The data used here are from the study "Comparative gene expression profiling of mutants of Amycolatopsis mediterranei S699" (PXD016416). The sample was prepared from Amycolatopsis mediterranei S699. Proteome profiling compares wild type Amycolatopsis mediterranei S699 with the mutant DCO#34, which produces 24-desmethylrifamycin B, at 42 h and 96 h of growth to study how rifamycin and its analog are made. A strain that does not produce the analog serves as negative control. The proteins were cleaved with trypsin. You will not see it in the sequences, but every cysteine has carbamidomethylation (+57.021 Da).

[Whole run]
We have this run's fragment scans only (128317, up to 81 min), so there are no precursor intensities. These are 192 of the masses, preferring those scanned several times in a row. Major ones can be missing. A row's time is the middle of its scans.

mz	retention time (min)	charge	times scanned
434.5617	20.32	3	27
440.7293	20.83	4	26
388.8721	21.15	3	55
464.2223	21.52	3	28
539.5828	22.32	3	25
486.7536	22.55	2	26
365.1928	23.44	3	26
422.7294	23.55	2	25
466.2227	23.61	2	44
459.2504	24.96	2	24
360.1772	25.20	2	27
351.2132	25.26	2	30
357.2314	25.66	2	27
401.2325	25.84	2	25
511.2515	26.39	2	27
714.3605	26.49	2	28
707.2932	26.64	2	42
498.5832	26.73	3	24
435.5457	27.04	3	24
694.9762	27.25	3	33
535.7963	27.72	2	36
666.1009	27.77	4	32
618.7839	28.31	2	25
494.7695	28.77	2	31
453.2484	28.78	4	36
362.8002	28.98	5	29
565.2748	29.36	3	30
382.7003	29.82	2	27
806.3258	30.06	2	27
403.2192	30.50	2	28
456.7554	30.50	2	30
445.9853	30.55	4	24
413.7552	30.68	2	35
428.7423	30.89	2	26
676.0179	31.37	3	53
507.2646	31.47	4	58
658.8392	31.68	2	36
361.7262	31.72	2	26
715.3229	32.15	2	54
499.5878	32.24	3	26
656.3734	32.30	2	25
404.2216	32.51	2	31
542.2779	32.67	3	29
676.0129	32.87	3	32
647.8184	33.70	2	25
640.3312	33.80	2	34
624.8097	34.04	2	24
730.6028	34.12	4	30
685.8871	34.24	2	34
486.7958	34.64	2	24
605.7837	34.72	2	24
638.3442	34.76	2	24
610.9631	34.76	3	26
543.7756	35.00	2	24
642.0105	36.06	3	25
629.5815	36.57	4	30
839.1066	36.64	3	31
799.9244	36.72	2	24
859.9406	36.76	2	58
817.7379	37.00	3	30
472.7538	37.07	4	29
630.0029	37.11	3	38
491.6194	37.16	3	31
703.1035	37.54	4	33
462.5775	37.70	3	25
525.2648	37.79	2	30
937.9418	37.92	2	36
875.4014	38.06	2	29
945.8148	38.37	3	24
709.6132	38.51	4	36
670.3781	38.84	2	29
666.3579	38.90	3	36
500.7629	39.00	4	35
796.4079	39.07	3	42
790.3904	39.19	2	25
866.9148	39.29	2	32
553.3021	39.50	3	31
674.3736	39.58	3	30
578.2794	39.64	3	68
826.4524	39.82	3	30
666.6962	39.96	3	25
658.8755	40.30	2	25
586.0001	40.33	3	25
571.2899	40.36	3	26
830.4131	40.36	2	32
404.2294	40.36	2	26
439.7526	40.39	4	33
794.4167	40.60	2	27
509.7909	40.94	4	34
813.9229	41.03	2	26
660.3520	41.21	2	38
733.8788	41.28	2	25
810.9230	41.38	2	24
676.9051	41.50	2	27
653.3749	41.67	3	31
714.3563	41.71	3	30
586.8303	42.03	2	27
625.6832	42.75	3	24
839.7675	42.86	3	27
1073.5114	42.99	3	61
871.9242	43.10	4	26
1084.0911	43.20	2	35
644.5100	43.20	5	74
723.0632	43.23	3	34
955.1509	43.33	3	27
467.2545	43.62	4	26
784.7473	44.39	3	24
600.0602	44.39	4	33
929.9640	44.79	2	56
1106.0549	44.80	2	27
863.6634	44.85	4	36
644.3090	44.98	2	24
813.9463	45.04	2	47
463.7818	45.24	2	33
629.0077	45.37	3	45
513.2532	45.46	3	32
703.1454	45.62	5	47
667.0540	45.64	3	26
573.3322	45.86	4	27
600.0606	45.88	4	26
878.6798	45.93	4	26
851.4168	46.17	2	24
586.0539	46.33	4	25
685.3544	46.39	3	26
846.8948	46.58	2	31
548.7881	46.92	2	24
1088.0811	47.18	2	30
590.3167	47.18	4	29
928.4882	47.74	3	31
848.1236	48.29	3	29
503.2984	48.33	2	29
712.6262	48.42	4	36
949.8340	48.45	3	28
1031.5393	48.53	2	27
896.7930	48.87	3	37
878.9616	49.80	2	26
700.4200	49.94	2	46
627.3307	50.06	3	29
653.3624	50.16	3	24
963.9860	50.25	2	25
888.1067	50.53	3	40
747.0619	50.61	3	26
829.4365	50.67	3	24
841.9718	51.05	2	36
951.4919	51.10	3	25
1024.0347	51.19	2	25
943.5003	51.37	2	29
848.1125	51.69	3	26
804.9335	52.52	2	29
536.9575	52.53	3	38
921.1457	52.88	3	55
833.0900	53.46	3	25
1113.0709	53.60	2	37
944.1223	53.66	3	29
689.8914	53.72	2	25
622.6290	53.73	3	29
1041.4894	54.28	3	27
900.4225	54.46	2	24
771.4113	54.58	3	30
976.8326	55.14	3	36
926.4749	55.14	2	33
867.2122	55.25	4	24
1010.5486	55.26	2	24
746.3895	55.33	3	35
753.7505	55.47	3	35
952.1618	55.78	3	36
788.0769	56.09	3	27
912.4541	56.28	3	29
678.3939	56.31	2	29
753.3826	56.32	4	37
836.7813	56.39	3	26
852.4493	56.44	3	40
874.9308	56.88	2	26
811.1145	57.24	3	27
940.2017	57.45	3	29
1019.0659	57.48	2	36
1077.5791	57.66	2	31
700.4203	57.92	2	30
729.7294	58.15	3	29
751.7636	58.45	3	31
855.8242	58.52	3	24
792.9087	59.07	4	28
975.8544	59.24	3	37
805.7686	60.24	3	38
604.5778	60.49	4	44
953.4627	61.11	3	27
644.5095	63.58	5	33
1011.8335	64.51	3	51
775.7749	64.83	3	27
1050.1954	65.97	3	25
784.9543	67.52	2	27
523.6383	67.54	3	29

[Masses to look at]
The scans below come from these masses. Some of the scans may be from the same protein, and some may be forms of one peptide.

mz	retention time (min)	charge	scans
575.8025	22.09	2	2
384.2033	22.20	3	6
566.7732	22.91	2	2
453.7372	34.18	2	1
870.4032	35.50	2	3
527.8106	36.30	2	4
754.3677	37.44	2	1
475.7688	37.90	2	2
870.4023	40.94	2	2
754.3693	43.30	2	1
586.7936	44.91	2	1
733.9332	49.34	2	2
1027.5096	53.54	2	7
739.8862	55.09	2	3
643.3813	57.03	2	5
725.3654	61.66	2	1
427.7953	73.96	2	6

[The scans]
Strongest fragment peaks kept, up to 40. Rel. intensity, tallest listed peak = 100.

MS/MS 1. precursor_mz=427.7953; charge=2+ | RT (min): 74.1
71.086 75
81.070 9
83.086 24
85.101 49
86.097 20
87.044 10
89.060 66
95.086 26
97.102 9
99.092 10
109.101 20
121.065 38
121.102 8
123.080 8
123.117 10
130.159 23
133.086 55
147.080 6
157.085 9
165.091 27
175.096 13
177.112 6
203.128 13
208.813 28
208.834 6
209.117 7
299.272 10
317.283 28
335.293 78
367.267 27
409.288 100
Fragment assignments: none
Candidate: unassigned

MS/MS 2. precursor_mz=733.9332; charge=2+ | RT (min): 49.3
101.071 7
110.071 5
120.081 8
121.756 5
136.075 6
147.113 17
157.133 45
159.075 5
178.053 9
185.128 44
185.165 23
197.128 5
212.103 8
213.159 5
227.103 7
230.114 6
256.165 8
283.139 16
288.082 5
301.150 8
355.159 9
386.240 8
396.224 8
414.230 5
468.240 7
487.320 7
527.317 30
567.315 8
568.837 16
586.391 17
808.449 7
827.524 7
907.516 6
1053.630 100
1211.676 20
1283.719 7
Fragment assignments: 147.113 = y_1+ +K, 487.320 = y_4+ +QLV, 586.391 = y_5+ +V, 827.524 = y_7+ +QL, 1053.630 = y_9+ +PE, 527.317 = y_9++, 1211.676 = y_11+ +GT, 185.128 = b_2+ +AL, 256.165 = b_3+ +A, 414.230 = b_5+ +GT, 568.837 = y_10-H2O++, 396.224 = b_5-H2O+, 157.133 = a_2+, 386.240 = a_5+, 159.075 = int GT, 185.165 = int LV-CO, 212.103 = int AGT-H2O, 213.159 = int LV, 227.103 = int PE, 230.114 = int AGT, 355.159 = int PEQ, 567.315 = int PEQLV, 101.071 = immonium Q
Candidate: ALAGTPEQLVQLVK
Confidence in the match: secure, 99%
Could also be: none found
Source protein: NADH-quinone oxidoreductase subunit F (RAM_02690, A0A9R0U601)

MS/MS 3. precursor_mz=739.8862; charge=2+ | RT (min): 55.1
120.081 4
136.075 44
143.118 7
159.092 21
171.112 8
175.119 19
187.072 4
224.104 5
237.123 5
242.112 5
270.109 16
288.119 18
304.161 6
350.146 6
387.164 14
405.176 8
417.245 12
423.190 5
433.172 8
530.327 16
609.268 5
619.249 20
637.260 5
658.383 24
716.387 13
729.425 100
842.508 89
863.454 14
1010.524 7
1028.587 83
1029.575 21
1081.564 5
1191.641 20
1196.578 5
Fragment assignments: 175.119 = y_1+ +R, 304.161 = y_2+ +E, 417.245 = y_3+ +L, 530.327 = y_4+ +I, 658.383 = y_5+ +Q, 729.425 = y_6+ +A, 842.508 = y_7+ +L, 1028.587 = y_8+ +W, 1191.641 = y_9+ +Y, 187.072 = b_2+ +EG, 288.119 = b_3+ +T, 637.260 = b_5+ +YW, 270.109 = b_3-H2O+, 433.172 = b_4-H2O+, 619.249 = b_5-H2O+, 609.268 = a_5+, 350.146 = int YW, 136.075 = immonium Y, 159.092 = immonium W
Candidate: EGTYWLAQILER
Confidence in the match: secure, 99%
Could also be: none found
Source protein: NADH-quinone oxidoreductase subunit F (RAM_02690, A0A9R0U601)

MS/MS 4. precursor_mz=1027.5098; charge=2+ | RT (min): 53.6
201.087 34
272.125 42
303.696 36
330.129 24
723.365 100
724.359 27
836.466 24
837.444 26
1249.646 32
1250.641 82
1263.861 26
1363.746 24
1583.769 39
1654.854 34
Fragment assignments: 723.365 = y_7+, 1249.646 = y_12+, 201.087 = b_2+ +EA, 330.129 = b_3+ +E, 272.125 = int AEA
Candidate: EAEAAGYLGENILGSGFDLK
Confidence in the match: probable, 90%
Could also be: none found
Source protein: NADH-quinone oxidoreductase subunit F (RAM_02690, A0A9R0U601)

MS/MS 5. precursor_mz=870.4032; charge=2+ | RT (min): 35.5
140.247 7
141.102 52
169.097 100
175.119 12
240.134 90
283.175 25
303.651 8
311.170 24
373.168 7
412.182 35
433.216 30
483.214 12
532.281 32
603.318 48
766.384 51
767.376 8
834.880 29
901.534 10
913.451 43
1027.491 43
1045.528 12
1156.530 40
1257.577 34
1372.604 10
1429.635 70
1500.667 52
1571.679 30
Fragment assignments: 175.119 = y_1+ +R, 433.216 = y_4+ +NGS, 532.281 = y_5+ +V, 603.318 = y_6+ +A, 766.384 = y_7+ +Y, 913.451 = y_8+ +F, 1027.491 = y_9+ +N, 1156.530 = y_10+ +E, 1257.577 = y_11+ +T, 1372.604 = y_12+ +D, 1429.635 = y_13+ +G, 1500.667 = y_14+ +A, 1571.679 = y_15+ +A, 834.880 = y_16++ +P, 169.097 = b_2+ +AP, 240.134 = b_3+ +A, 311.170 = b_4+ +A, 483.214 = b_6+ +GD, 141.102 = a_2+, 283.175 = a_4+, 412.182 = int PAAGD
Candidate: APAAGDTENFYAVNGSR
Confidence in the match: secure, 99%
Could also be: none found
Source protein: Probable allantoicase (alc, A0A9R0U794)

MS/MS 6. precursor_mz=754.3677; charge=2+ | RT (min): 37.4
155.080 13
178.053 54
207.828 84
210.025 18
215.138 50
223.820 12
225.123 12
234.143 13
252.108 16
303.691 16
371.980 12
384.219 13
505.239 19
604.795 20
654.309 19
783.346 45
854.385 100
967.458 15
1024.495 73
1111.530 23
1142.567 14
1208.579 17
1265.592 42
Fragment assignments: 234.143 = y_2+ +SK, 654.309 = y_5+ +YQE, 783.346 = y_6+ +E, 854.385 = y_7+ +A, 967.458 = y_8+ +L, 1024.495 = y_9+ +G, 1111.530 = y_10+ +S, 1208.579 = y_11+ +P, 604.795 = y_11++, 1265.592 = y_12+ +G, 225.123 = b_2-H2O+, 215.138 = a_2+, 155.080 = int GP
Candidate: ELGPSGLAEYQESK
Confidence in the match: secure, 99%
Could also be: none found
Source protein: Betaine-aldehyde dehydrogenase (RAM_38835, A0A9R0P4T9)

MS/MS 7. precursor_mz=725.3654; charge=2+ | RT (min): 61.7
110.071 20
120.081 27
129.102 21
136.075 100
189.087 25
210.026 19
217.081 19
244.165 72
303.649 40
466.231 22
Fragment assignments: 244.165 = y_2+ +PK, 217.081 = b_2+ +DT, 129.102 = y_1-H2O+, 189.087 = a_2+, 136.075 = immonium Y
Candidate: DTYGEWVELLPK
Confidence in the match: uncertain, 60%
Could also be: anything else (uncertain, 40%)
Source protein: Probable allantoicase (alc, A0A9R0U794), if the peptide is right

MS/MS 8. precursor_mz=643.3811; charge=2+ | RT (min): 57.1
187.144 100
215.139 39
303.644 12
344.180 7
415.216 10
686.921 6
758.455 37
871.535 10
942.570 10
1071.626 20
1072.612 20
Fragment assignments: 758.455 = y_6+, 871.535 = y_7+ +I, 942.570 = y_8+ +A, 1071.626 = y_9+ +E, 215.139 = b_2+ +TL, 344.180 = b_3+ +E, 415.216 = b_4+ +A, 187.144 = a_2+
Candidate: TLEAIWQAILK
Confidence in the match: probable, 90%
Could also be: none found
Source protein: RecB family exonuclease (RAM_24995, A0A9R0NZI0)

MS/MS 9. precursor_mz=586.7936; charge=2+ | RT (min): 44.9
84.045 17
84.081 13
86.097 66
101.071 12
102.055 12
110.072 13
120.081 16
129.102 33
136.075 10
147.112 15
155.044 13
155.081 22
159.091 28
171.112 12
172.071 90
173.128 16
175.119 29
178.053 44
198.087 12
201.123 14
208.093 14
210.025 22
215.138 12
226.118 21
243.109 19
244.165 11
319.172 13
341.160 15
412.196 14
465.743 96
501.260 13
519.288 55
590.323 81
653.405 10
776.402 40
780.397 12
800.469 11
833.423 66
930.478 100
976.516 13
Fragment assignments: 175.119 = y_1+ +R, 319.172 = y_3+ +SG, 519.288 = y_5+ +SL, 590.323 = y_6+ +A, 776.402 = y_7+ +W, 833.423 = y_8+ +G, 930.478 = y_9+ +P, 465.743 = y_9++, 501.260 = y_10++ +A, 172.071 = b_2+ +GN, 243.109 = b_3+ +A, 155.044 = b_2-NH3+, 155.081 = int PG, 173.128 = int SL-CO, 201.123 = int SL, 226.118 = int APG, 341.160 = int PGW, 412.196 = int APGW, 86.097 = immonium L/I, 159.091 = immonium W
Candidate: GNAPGWASLSGR
Confidence in the match: secure, 99%
Could also be: none found
Source protein: Probable allantoicase (alc, A0A9R0U794)

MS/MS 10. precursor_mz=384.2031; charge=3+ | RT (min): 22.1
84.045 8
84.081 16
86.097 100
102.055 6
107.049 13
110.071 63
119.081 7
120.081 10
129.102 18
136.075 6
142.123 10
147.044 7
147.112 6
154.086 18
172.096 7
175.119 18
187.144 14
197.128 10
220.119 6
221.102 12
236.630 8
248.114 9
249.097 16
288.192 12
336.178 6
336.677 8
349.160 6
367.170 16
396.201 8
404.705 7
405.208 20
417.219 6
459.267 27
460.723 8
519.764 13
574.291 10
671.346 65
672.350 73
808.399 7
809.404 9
Fragment assignments: 175.119 = y_1+ +R, 459.267 = y_5+, 574.291 = y_6+ +D, 671.346 = y_7+ +P, 336.178 = y_7++, 808.399 = y_8+ +H, 404.705 = y_8++, 197.128 = b_2-H2O+, 187.144 = a_2+, 349.160 = int TQH-H2O, 367.170 = int TQH, 84.045 = immonium Q-NH3, 86.097 = immonium L/I, 110.071 = immonium H
Candidate: LTQHPDGGVAR
Confidence in the match: secure, 99%
Could also be: none found
Source protein: Probable allantoicase (alc, A0A9R0U794)

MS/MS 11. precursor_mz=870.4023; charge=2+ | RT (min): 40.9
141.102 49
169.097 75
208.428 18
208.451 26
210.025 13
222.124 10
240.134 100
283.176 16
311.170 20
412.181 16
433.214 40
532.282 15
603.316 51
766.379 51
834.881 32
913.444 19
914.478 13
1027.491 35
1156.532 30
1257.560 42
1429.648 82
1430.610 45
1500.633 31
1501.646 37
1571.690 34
The same precursor as scan 5, but 5 min later. The peaks in common include that scan's y_5+, y_6+, y_7+, y_8+, y_9+, y_10+, y_15+ and y_16++.
Fragment assignments: 433.214 = y_4+, 532.282 = y_5+ +V, 603.316 = y_6+ +A, 766.379 = y_7+ +Y, 913.444 = y_8+ +F, 1027.491 = y_9+ +N, 1156.532 = y_10+ +E, 1571.690 = y_15+, 834.881 = y_16++ +P, 169.097 = b_2+ +AP, 240.134 = b_3+ +A, 311.170 = b_4+ +A, 222.124 = b_3-H2O+, 141.102 = a_2+, 283.176 = a_4+, 412.181 = int PAAGD
Candidate: APAAGDTENFYAVNGSR
Confidence in the match: secure, 99%
Could also be: none found
Source protein: Probable allantoicase (alc, A0A9R0U794)

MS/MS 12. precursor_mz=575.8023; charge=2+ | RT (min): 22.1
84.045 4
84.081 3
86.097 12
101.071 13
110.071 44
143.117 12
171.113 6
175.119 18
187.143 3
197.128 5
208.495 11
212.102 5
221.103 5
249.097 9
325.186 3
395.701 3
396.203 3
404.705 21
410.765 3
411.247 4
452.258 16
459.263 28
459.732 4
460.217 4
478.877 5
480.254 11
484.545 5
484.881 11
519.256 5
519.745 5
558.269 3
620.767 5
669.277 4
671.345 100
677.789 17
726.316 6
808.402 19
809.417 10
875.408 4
The same neutral mass as scan 10, at another charge and at about the same time. Shared peaks include that scan's y_1+, y_5+, y_7+, y_8+ and y_8++.
Fragment assignments: 175.119 = y_1+ +R, 459.263 = y_5+, 671.345 = y_7+ +PD, 808.402 = y_8+ +H, 404.705 = y_8++, 519.256 = y_10++ +TQ, 480.254 = b_4+, 395.701 = y_8-H2O++, 459.732 = y_9-H2O++, 460.217 = y_9-NH3++, 197.128 = b_2-H2O+, 325.186 = b_3-H2O+, 187.143 = a_2+, 452.258 = a_4+, 143.117 = int VA-CO, 171.113 = int VA, 84.045 = immonium Q-NH3, 86.097 = immonium L/I, 101.071 = immonium Q, 110.071 = immonium H
Candidate: LTQHPDGGVAR
Confidence in the match: secure, 99%
Could also be: none found
Source protein: Probable allantoicase (alc, A0A9R0U794)

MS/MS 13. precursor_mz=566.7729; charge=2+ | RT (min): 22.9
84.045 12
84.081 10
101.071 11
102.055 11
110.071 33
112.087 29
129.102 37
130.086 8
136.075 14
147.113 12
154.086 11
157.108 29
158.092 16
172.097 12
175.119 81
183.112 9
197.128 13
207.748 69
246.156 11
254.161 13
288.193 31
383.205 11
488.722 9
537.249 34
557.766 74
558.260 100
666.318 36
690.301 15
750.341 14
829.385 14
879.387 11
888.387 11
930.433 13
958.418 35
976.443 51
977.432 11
Fragment assignments: 175.119 = y_1+ +R, 750.341 = y_6+, 879.387 = y_7+ +E, 976.443 = y_8+ +P, 488.722 = y_8++, 254.161 = b_2+ +RP, 383.205 = b_3+ +E, 666.318 = b_6+ +GPE, 829.385 = b_7+ +Y, 958.418 = b_8+ +E, 157.108 = y_1-H2O+, 158.092 = y_1-NH3+, 930.433 = a_8+, 557.766 = parent-H2O++, 558.260 = parent-NH3++, 84.045 = immonium E-H2O, 102.055 = immonium E, 112.087 = immonium R-NH3, 136.075 = immonium Y
Candidate: RPEGPEYER
Confidence in the match: secure, 99%
Could also be: none found
Source protein: Betaine-aldehyde dehydrogenase (RAM_38835, A0A9R0P4T9)

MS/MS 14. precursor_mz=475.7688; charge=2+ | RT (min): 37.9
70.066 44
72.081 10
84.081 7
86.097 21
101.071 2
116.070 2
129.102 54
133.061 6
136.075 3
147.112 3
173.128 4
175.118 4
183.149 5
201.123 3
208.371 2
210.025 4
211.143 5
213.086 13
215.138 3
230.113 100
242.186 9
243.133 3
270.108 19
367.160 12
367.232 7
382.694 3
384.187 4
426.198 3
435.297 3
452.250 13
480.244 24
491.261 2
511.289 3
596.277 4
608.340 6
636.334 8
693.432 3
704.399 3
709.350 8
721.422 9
Fragment assignments: 133.061 = y_1+ +N, 230.113 = y_2+ +P, 709.350 = y_7+, 242.186 = b_2+ +LK, 511.289 = b_5+ +PGD, 608.340 = b_6+ +P, 721.422 = b_7+ +I, 213.086 = y_2-NH3+, 704.399 = b_7-NH3+, 693.432 = a_7+, 183.149 = int PI-CO, 211.143 = int PI, 270.108 = int PGD, 367.160 = int PGDP, 480.244 = int PGDPI, 70.066 = immonium P, 84.081 = immonium K-NH3, 86.097 = immonium L/I
Candidate: LKPGDPIPN
Confidence in the match: secure, 99%
Could also be: none found
Source protein: Integral membrane protein (RAM_11140, A0A9R0NU83)

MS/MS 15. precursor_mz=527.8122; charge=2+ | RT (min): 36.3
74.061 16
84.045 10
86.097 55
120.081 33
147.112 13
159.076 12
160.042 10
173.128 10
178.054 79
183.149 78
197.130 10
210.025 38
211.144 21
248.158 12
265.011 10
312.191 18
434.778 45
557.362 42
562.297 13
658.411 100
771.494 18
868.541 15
Fragment assignments: 147.112 = y_1+ +K, 248.158 = y_2+ +T, 557.362 = y_5+ +PVL, 658.411 = y_6+ +T, 771.494 = y_7+ +I, 868.541 = y_8+ +P, 434.778 = y_8++, 159.076 = a_2+, 183.149 = int PI-CO, 197.130 = int PV, 211.144 = int PI, 312.191 = int PIT, 74.061 = immonium T, 86.097 = immonium L/I
Candidate: ADPITPVLTK
Confidence in the match: secure, 99%
Could also be: none found
Source protein: NADH-quinone oxidoreductase subunit F (RAM_02690, A0A9R0U601)

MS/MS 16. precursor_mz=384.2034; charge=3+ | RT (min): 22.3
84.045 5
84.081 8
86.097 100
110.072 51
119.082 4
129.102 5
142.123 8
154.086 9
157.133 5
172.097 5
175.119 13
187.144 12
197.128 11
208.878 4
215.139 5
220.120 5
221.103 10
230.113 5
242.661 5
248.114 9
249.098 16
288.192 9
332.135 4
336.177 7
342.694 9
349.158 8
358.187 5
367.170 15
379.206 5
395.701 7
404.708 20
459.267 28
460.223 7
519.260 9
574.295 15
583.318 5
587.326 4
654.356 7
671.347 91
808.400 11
Same precursor as scan 10 and at about the same time. Shared peaks include scan 10's y_1+, y_5+, y_6+, y_7+, y_7++, y_8+ and y_8++.
Fragment assignments: 175.119 = y_1+ +R, 459.267 = y_5+, 574.295 = y_6+ +D, 671.347 = y_7+ +P, 336.177 = y_7++, 808.400 = y_8+ +H, 404.708 = y_8++, 519.260 = y_10++ +TQ, 215.139 = b_2+ +LT, 395.701 = y_8-H2O++, 460.223 = y_9-NH3++, 197.128 = b_2-H2O+, 187.144 = a_2+, 230.113 = int TQ, 367.170 = int TQH, 84.045 = immonium Q-NH3, 86.097 = immonium L/I, 110.072 = immonium H
Candidate: LTQHPDGGVAR
Confidence in the match: secure, 99%
Could also be: none found
Source protein: Probable allantoicase (alc, A0A9R0U794)

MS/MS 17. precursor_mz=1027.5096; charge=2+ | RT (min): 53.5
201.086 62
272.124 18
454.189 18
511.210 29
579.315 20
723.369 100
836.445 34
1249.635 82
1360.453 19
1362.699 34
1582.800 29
The same precursor as scan 4 and at about the same time. Recurring here: scan 4's b_2+, y_7+ and y_12+.
Fragment assignments: 579.315 = y_5+, 723.369 = y_7+ +GS, 836.445 = y_8+ +L, 1249.635 = y_12+, 1582.800 = y_15+ +GYL, 201.086 = b_2+ +EA, 454.189 = b_5-H2O+, 511.210 = b_6-H2O+, 272.124 = int AEA
Candidate: EAEAAGYLGENILGSGFDLK
Confidence in the match: probable, 90%
Could also be: none found
Source protein: NADH-quinone oxidoreductase subunit F (RAM_02690, A0A9R0U601)

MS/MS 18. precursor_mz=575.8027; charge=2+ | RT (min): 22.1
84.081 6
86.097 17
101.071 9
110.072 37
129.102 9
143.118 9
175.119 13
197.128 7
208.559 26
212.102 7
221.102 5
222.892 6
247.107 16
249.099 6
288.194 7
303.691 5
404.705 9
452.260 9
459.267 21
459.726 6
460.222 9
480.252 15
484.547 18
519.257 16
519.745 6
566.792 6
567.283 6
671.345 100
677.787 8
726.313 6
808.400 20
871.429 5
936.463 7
The same precursor as scan 12 and at about the same time. Shared peaks include scan 12's b_4+, y_1+, y_5+, y_7+, y_8+, y_8++ and y_10++.
Fragment assignments: 175.119 = y_1+ +R, 459.267 = y_5+, 671.345 = y_7+ +PD, 808.400 = y_8+ +H, 404.705 = y_8++, 936.463 = y_9+ +Q, 519.257 = y_10++ +T, 480.252 = b_4+, 459.726 = y_9-H2O++, 460.222 = y_9-NH3++, 197.128 = b_2-H2O+, 452.260 = a_4+, 566.792 = parent-H2O++, 567.283 = parent-NH3++, 86.097 = immonium L/I, 101.071 = immonium Q, 110.072 = immonium H
Candidate: LTQHPDGGVAR
Confidence in the match: secure, 99%
Could also be: none found
Source protein: Probable allantoicase (alc, A0A9R0U794)

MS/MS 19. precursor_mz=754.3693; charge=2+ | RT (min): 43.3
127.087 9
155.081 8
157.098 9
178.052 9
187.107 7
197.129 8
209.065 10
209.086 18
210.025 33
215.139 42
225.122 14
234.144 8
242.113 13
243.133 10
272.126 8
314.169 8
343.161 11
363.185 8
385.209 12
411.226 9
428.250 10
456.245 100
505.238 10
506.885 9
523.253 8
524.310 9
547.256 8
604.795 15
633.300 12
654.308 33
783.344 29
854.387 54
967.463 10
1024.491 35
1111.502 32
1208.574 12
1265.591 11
Same precursor as scan 6, but 6 min later. Shared peaks include scan 6's y_5+, y_6+, y_7+, y_8+, y_9+, y_11+, y_11++ and y_12+.
Fragment assignments: 234.144 = y_2+ +SK, 363.185 = y_3+ +E, 654.308 = y_5+ +YQ, 783.344 = y_6+ +E, 854.387 = y_7+ +A, 967.463 = y_8+ +L, 1024.491 = y_9+ +G, 1208.574 = y_11+ +PS, 604.795 = y_11++, 1265.591 = y_12+ +G, 633.300 = y_12++, 243.133 = b_2+ +EL, 547.256 = y_10-H2O++, 225.122 = b_2-H2O+, 523.253 = b_6-H2O+, 215.139 = a_2+, 127.087 = int GP-CO, 155.081 = int GP, 242.113 = int GPS, 314.169 = int LAE
Candidate: ELGPSGLAEYQESK
Confidence in the match: secure, 99%
Could also be: none found
Source protein: Betaine-aldehyde dehydrogenase (RAM_38835, A0A9R0P4T9)

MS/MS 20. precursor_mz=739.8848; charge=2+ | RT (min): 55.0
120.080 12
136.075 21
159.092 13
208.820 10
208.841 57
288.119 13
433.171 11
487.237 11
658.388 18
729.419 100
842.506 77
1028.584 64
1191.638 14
Same precursor as scan 3 and at about the same time. Recurring here: scan 3's b_3+, y_5+, y_6+, y_7+, y_8+ and y_9+.
Fragment assignments: 658.388 = y_5+, 729.419 = y_6+ +A, 842.506 = y_7+ +L, 1028.584 = y_8+ +W, 1191.638 = y_9+ +Y, 288.119 = b_3+ +EGT, 433.171 = b_4-H2O+, 136.075 = immonium Y, 159.092 = immonium W
Candidate: EGTYWLAQILER
Confidence in the match: probable, 90%
Could also be: none found
Source protein: NADH-quinone oxidoreductase subunit F (RAM_02690, A0A9R0U601)

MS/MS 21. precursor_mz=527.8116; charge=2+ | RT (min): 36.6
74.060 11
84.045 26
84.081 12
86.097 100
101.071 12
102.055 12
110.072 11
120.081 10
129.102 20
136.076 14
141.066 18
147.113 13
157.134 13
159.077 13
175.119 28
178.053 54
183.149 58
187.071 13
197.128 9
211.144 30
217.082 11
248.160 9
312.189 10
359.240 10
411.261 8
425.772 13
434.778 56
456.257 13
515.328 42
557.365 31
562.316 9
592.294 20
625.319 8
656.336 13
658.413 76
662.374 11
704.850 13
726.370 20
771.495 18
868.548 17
The same precursor as scan 15 and at about the same time. The peaks in common include scan 15's y_1+, y_2+, y_5+, y_6+, y_7+, y_8+ and y_8++.
Fragment assignments: 147.113 = y_1+ +K, 248.160 = y_2+ +T, 557.365 = y_5+ +PVL, 658.413 = y_6+ +T, 771.495 = y_7+ +I, 868.548 = y_8+ +P, 434.778 = y_8++, 187.071 = b_2+ +AD, 129.102 = y_1-H2O+, 425.772 = y_8-H2O++, 159.077 = a_2+, 183.149 = int PI-CO, 197.128 = int PV, 211.144 = int PI, 312.189 = int PIT, 411.261 = int ITPV, 74.060 = immonium T, 84.081 = immonium K-NH3, 86.097 = immonium L/I
Candidate: ADPITPVLTK
Confidence in the match: secure, 99%
Could also be: none found
Source protein: NADH-quinone oxidoreductase subunit F (RAM_02690, A0A9R0U601)
Probable co-eluting peptide: LRADAEQAGRDPQALGVALR/4 at m/z 527.54, with 175.119 = y_1+, 359.240 = y_3+, 456.257 = b_4+, 515.328 = y_5+, 656.336 = b_6+

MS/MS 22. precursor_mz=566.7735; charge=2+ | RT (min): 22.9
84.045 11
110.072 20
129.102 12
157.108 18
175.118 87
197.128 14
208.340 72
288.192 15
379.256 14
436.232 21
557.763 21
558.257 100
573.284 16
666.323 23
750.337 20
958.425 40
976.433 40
Same precursor as scan 13 and at about the same time. Recurring here: scan 13's b_6+, b_8+, y_1+, y_6+ and y_8+.
Fragment assignments: 175.118 = y_1+ +R, 750.337 = y_6+, 976.433 = y_8+ +PE, 666.323 = b_6+, 958.425 = b_8+ +YE, 157.108 = y_1-H2O+, 557.763 = parent-H2O++, 558.257 = parent-NH3++, 84.045 = immonium E-H2O
Candidate: RPEGPEYER
Confidence in the match: secure, 99%
Could also be: none found
Source protein: Betaine-aldehyde dehydrogenase (RAM_38835, A0A9R0P4T9)

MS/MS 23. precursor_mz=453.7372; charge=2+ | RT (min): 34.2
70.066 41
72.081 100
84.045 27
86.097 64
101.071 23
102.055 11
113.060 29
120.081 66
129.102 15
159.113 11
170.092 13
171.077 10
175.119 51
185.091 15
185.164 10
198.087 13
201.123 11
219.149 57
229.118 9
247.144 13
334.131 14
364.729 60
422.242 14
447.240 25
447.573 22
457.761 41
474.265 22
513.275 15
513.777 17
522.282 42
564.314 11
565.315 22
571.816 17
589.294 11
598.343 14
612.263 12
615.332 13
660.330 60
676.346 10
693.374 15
Fragment assignments: 175.119 = y_1+ +R, 474.265 = y_4+ +LAD, 589.294 = y_5+ +D, 660.330 = y_6+ +A, 247.144 = b_2+ +FV, 219.149 = a_2+, 201.123 = int DL-CO, 229.118 = int DL, 72.081 = immonium V, 86.097 = immonium L/I, 120.081 = immonium F
Candidate: FVADLADR
Confidence in the match: secure, 98%
Could also be: none found
Source protein: Betaine-aldehyde dehydrogenase (RAM_38835, A0A9R0P4T9)

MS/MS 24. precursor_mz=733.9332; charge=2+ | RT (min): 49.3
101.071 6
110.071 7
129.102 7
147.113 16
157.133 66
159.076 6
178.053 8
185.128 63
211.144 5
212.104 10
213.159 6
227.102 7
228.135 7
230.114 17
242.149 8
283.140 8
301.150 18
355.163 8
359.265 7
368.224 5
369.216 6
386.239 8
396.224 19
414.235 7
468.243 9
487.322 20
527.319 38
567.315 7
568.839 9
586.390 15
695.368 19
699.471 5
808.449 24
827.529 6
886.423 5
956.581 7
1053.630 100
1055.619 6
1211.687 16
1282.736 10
Same precursor as scan 2 and at about the same time. The peaks in common include scan 2's b_5+, y_1+, y_4+, y_5+, y_7+, y_9+, y_9++ and y_11+.
Fragment assignments: 147.113 = y_1+ +K, 359.265 = y_3+ +LV, 487.322 = y_4+ +Q, 586.390 = y_5+ +V, 699.471 = y_6+ +L, 827.529 = y_7+ +Q, 956.581 = y_8+ +E, 1053.630 = y_9+ +P, 527.319 = y_9++, 1211.687 = y_11+ +GT, 1282.736 = y_12+ +A, 185.128 = b_2+ +AL, 414.235 = b_5+ +AGT, 129.102 = y_1-H2O+, 568.839 = y_10-H2O++, 396.224 = b_5-H2O+, 157.133 = a_2+, 386.239 = a_5+, 159.076 = int GT, 212.104 = int AGT-H2O, 213.159 = int LV, 227.102 = int PE, 228.135 = int VQ, 230.114 = int AGT, 242.149 = int QL, 355.163 = int PEQ, 468.243 = int PEQL, 567.315 = int PEQLV, 695.368 = int PEQLVQ, 101.071 = immonium Q
Candidate: ALAGTPEQLVQLVK
Confidence in the match: secure, 99%
Could also be: none found
Source protein: NADH-quinone oxidoreductase subunit F (RAM_02690, A0A9R0U601)

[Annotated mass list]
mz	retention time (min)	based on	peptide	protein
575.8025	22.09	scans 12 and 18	LTQHPDGGVAR	alc
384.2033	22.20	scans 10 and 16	LTQHPDGGVAR	alc
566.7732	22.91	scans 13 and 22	RPEGPEYER	Betaine-aldehyde dehydrogenase (A0A9R0P4T9)
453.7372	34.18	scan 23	FVADLADR	Betaine-aldehyde dehydrogenase (A0A9R0P4T9)
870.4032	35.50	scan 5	APAAGDTENFYAVNGSR	alc
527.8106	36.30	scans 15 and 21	ADPITPVLTK	NADH-quinone oxidoreductase subunit F (A0A9R0U601)
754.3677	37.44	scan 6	ELGPSGLAEYQESK	Betaine-aldehyde dehydrogenase (A0A9R0P4T9)
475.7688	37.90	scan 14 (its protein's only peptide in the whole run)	LKPGDPIPN	Integral membrane protein (A0A9R0NU83) (rests on one peptide)
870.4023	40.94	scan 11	APAAGDTENFYAVNGSR	alc
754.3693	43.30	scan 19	ELGPSGLAEYQESK	Betaine-aldehyde dehydrogenase (A0A9R0P4T9)
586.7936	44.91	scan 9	GNAPGWASLSGR	alc
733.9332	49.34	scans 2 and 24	ALAGTPEQLVQLVK	NADH-quinone oxidoreductase subunit F (A0A9R0U601)
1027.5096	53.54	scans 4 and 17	EAEAAGYLGENILGSGFDLK	NADH-quinone oxidoreductase subunit F (A0A9R0U601)
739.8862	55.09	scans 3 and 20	EGTYWLAQILER	NADH-quinone oxidoreductase subunit F (A0A9R0U601)
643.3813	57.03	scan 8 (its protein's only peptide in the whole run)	TLEAIWQAILK	RecB family exonuclease (A0A9R0NZI0) (rests on one peptide)
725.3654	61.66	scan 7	DTYGEWVELLPK (uncertain)	alc, if the peptide is right
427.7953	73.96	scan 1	unassigned	-

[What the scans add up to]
- Scans 2, 3, 4, 15, 17, 20, 21 and 24: 4 peptides of NADH-quinone oxidoreductase subunit F (RAM_02690, A0A9R0U601). These scans cover residues 2-11, 36-49, 142-161 and 351-362 of its 431 residues.
- Scans 5, 9, 10, 11, 12, 16 and 18: 3 peptides of Probable allantoicase (alc, A0A9R0U794). These scans cover residues 129-145, 152-162 and 254-265 of its 334 residues. Scan 7 may belong here too.
- Scans 6, 13, 19, 22 and 23: 3 peptides of Betaine-aldehyde dehydrogenase (RAM_38835, A0A9R0P4T9). These scans cover residues 280-287, 335-343 and 442-455 of its 471 residues.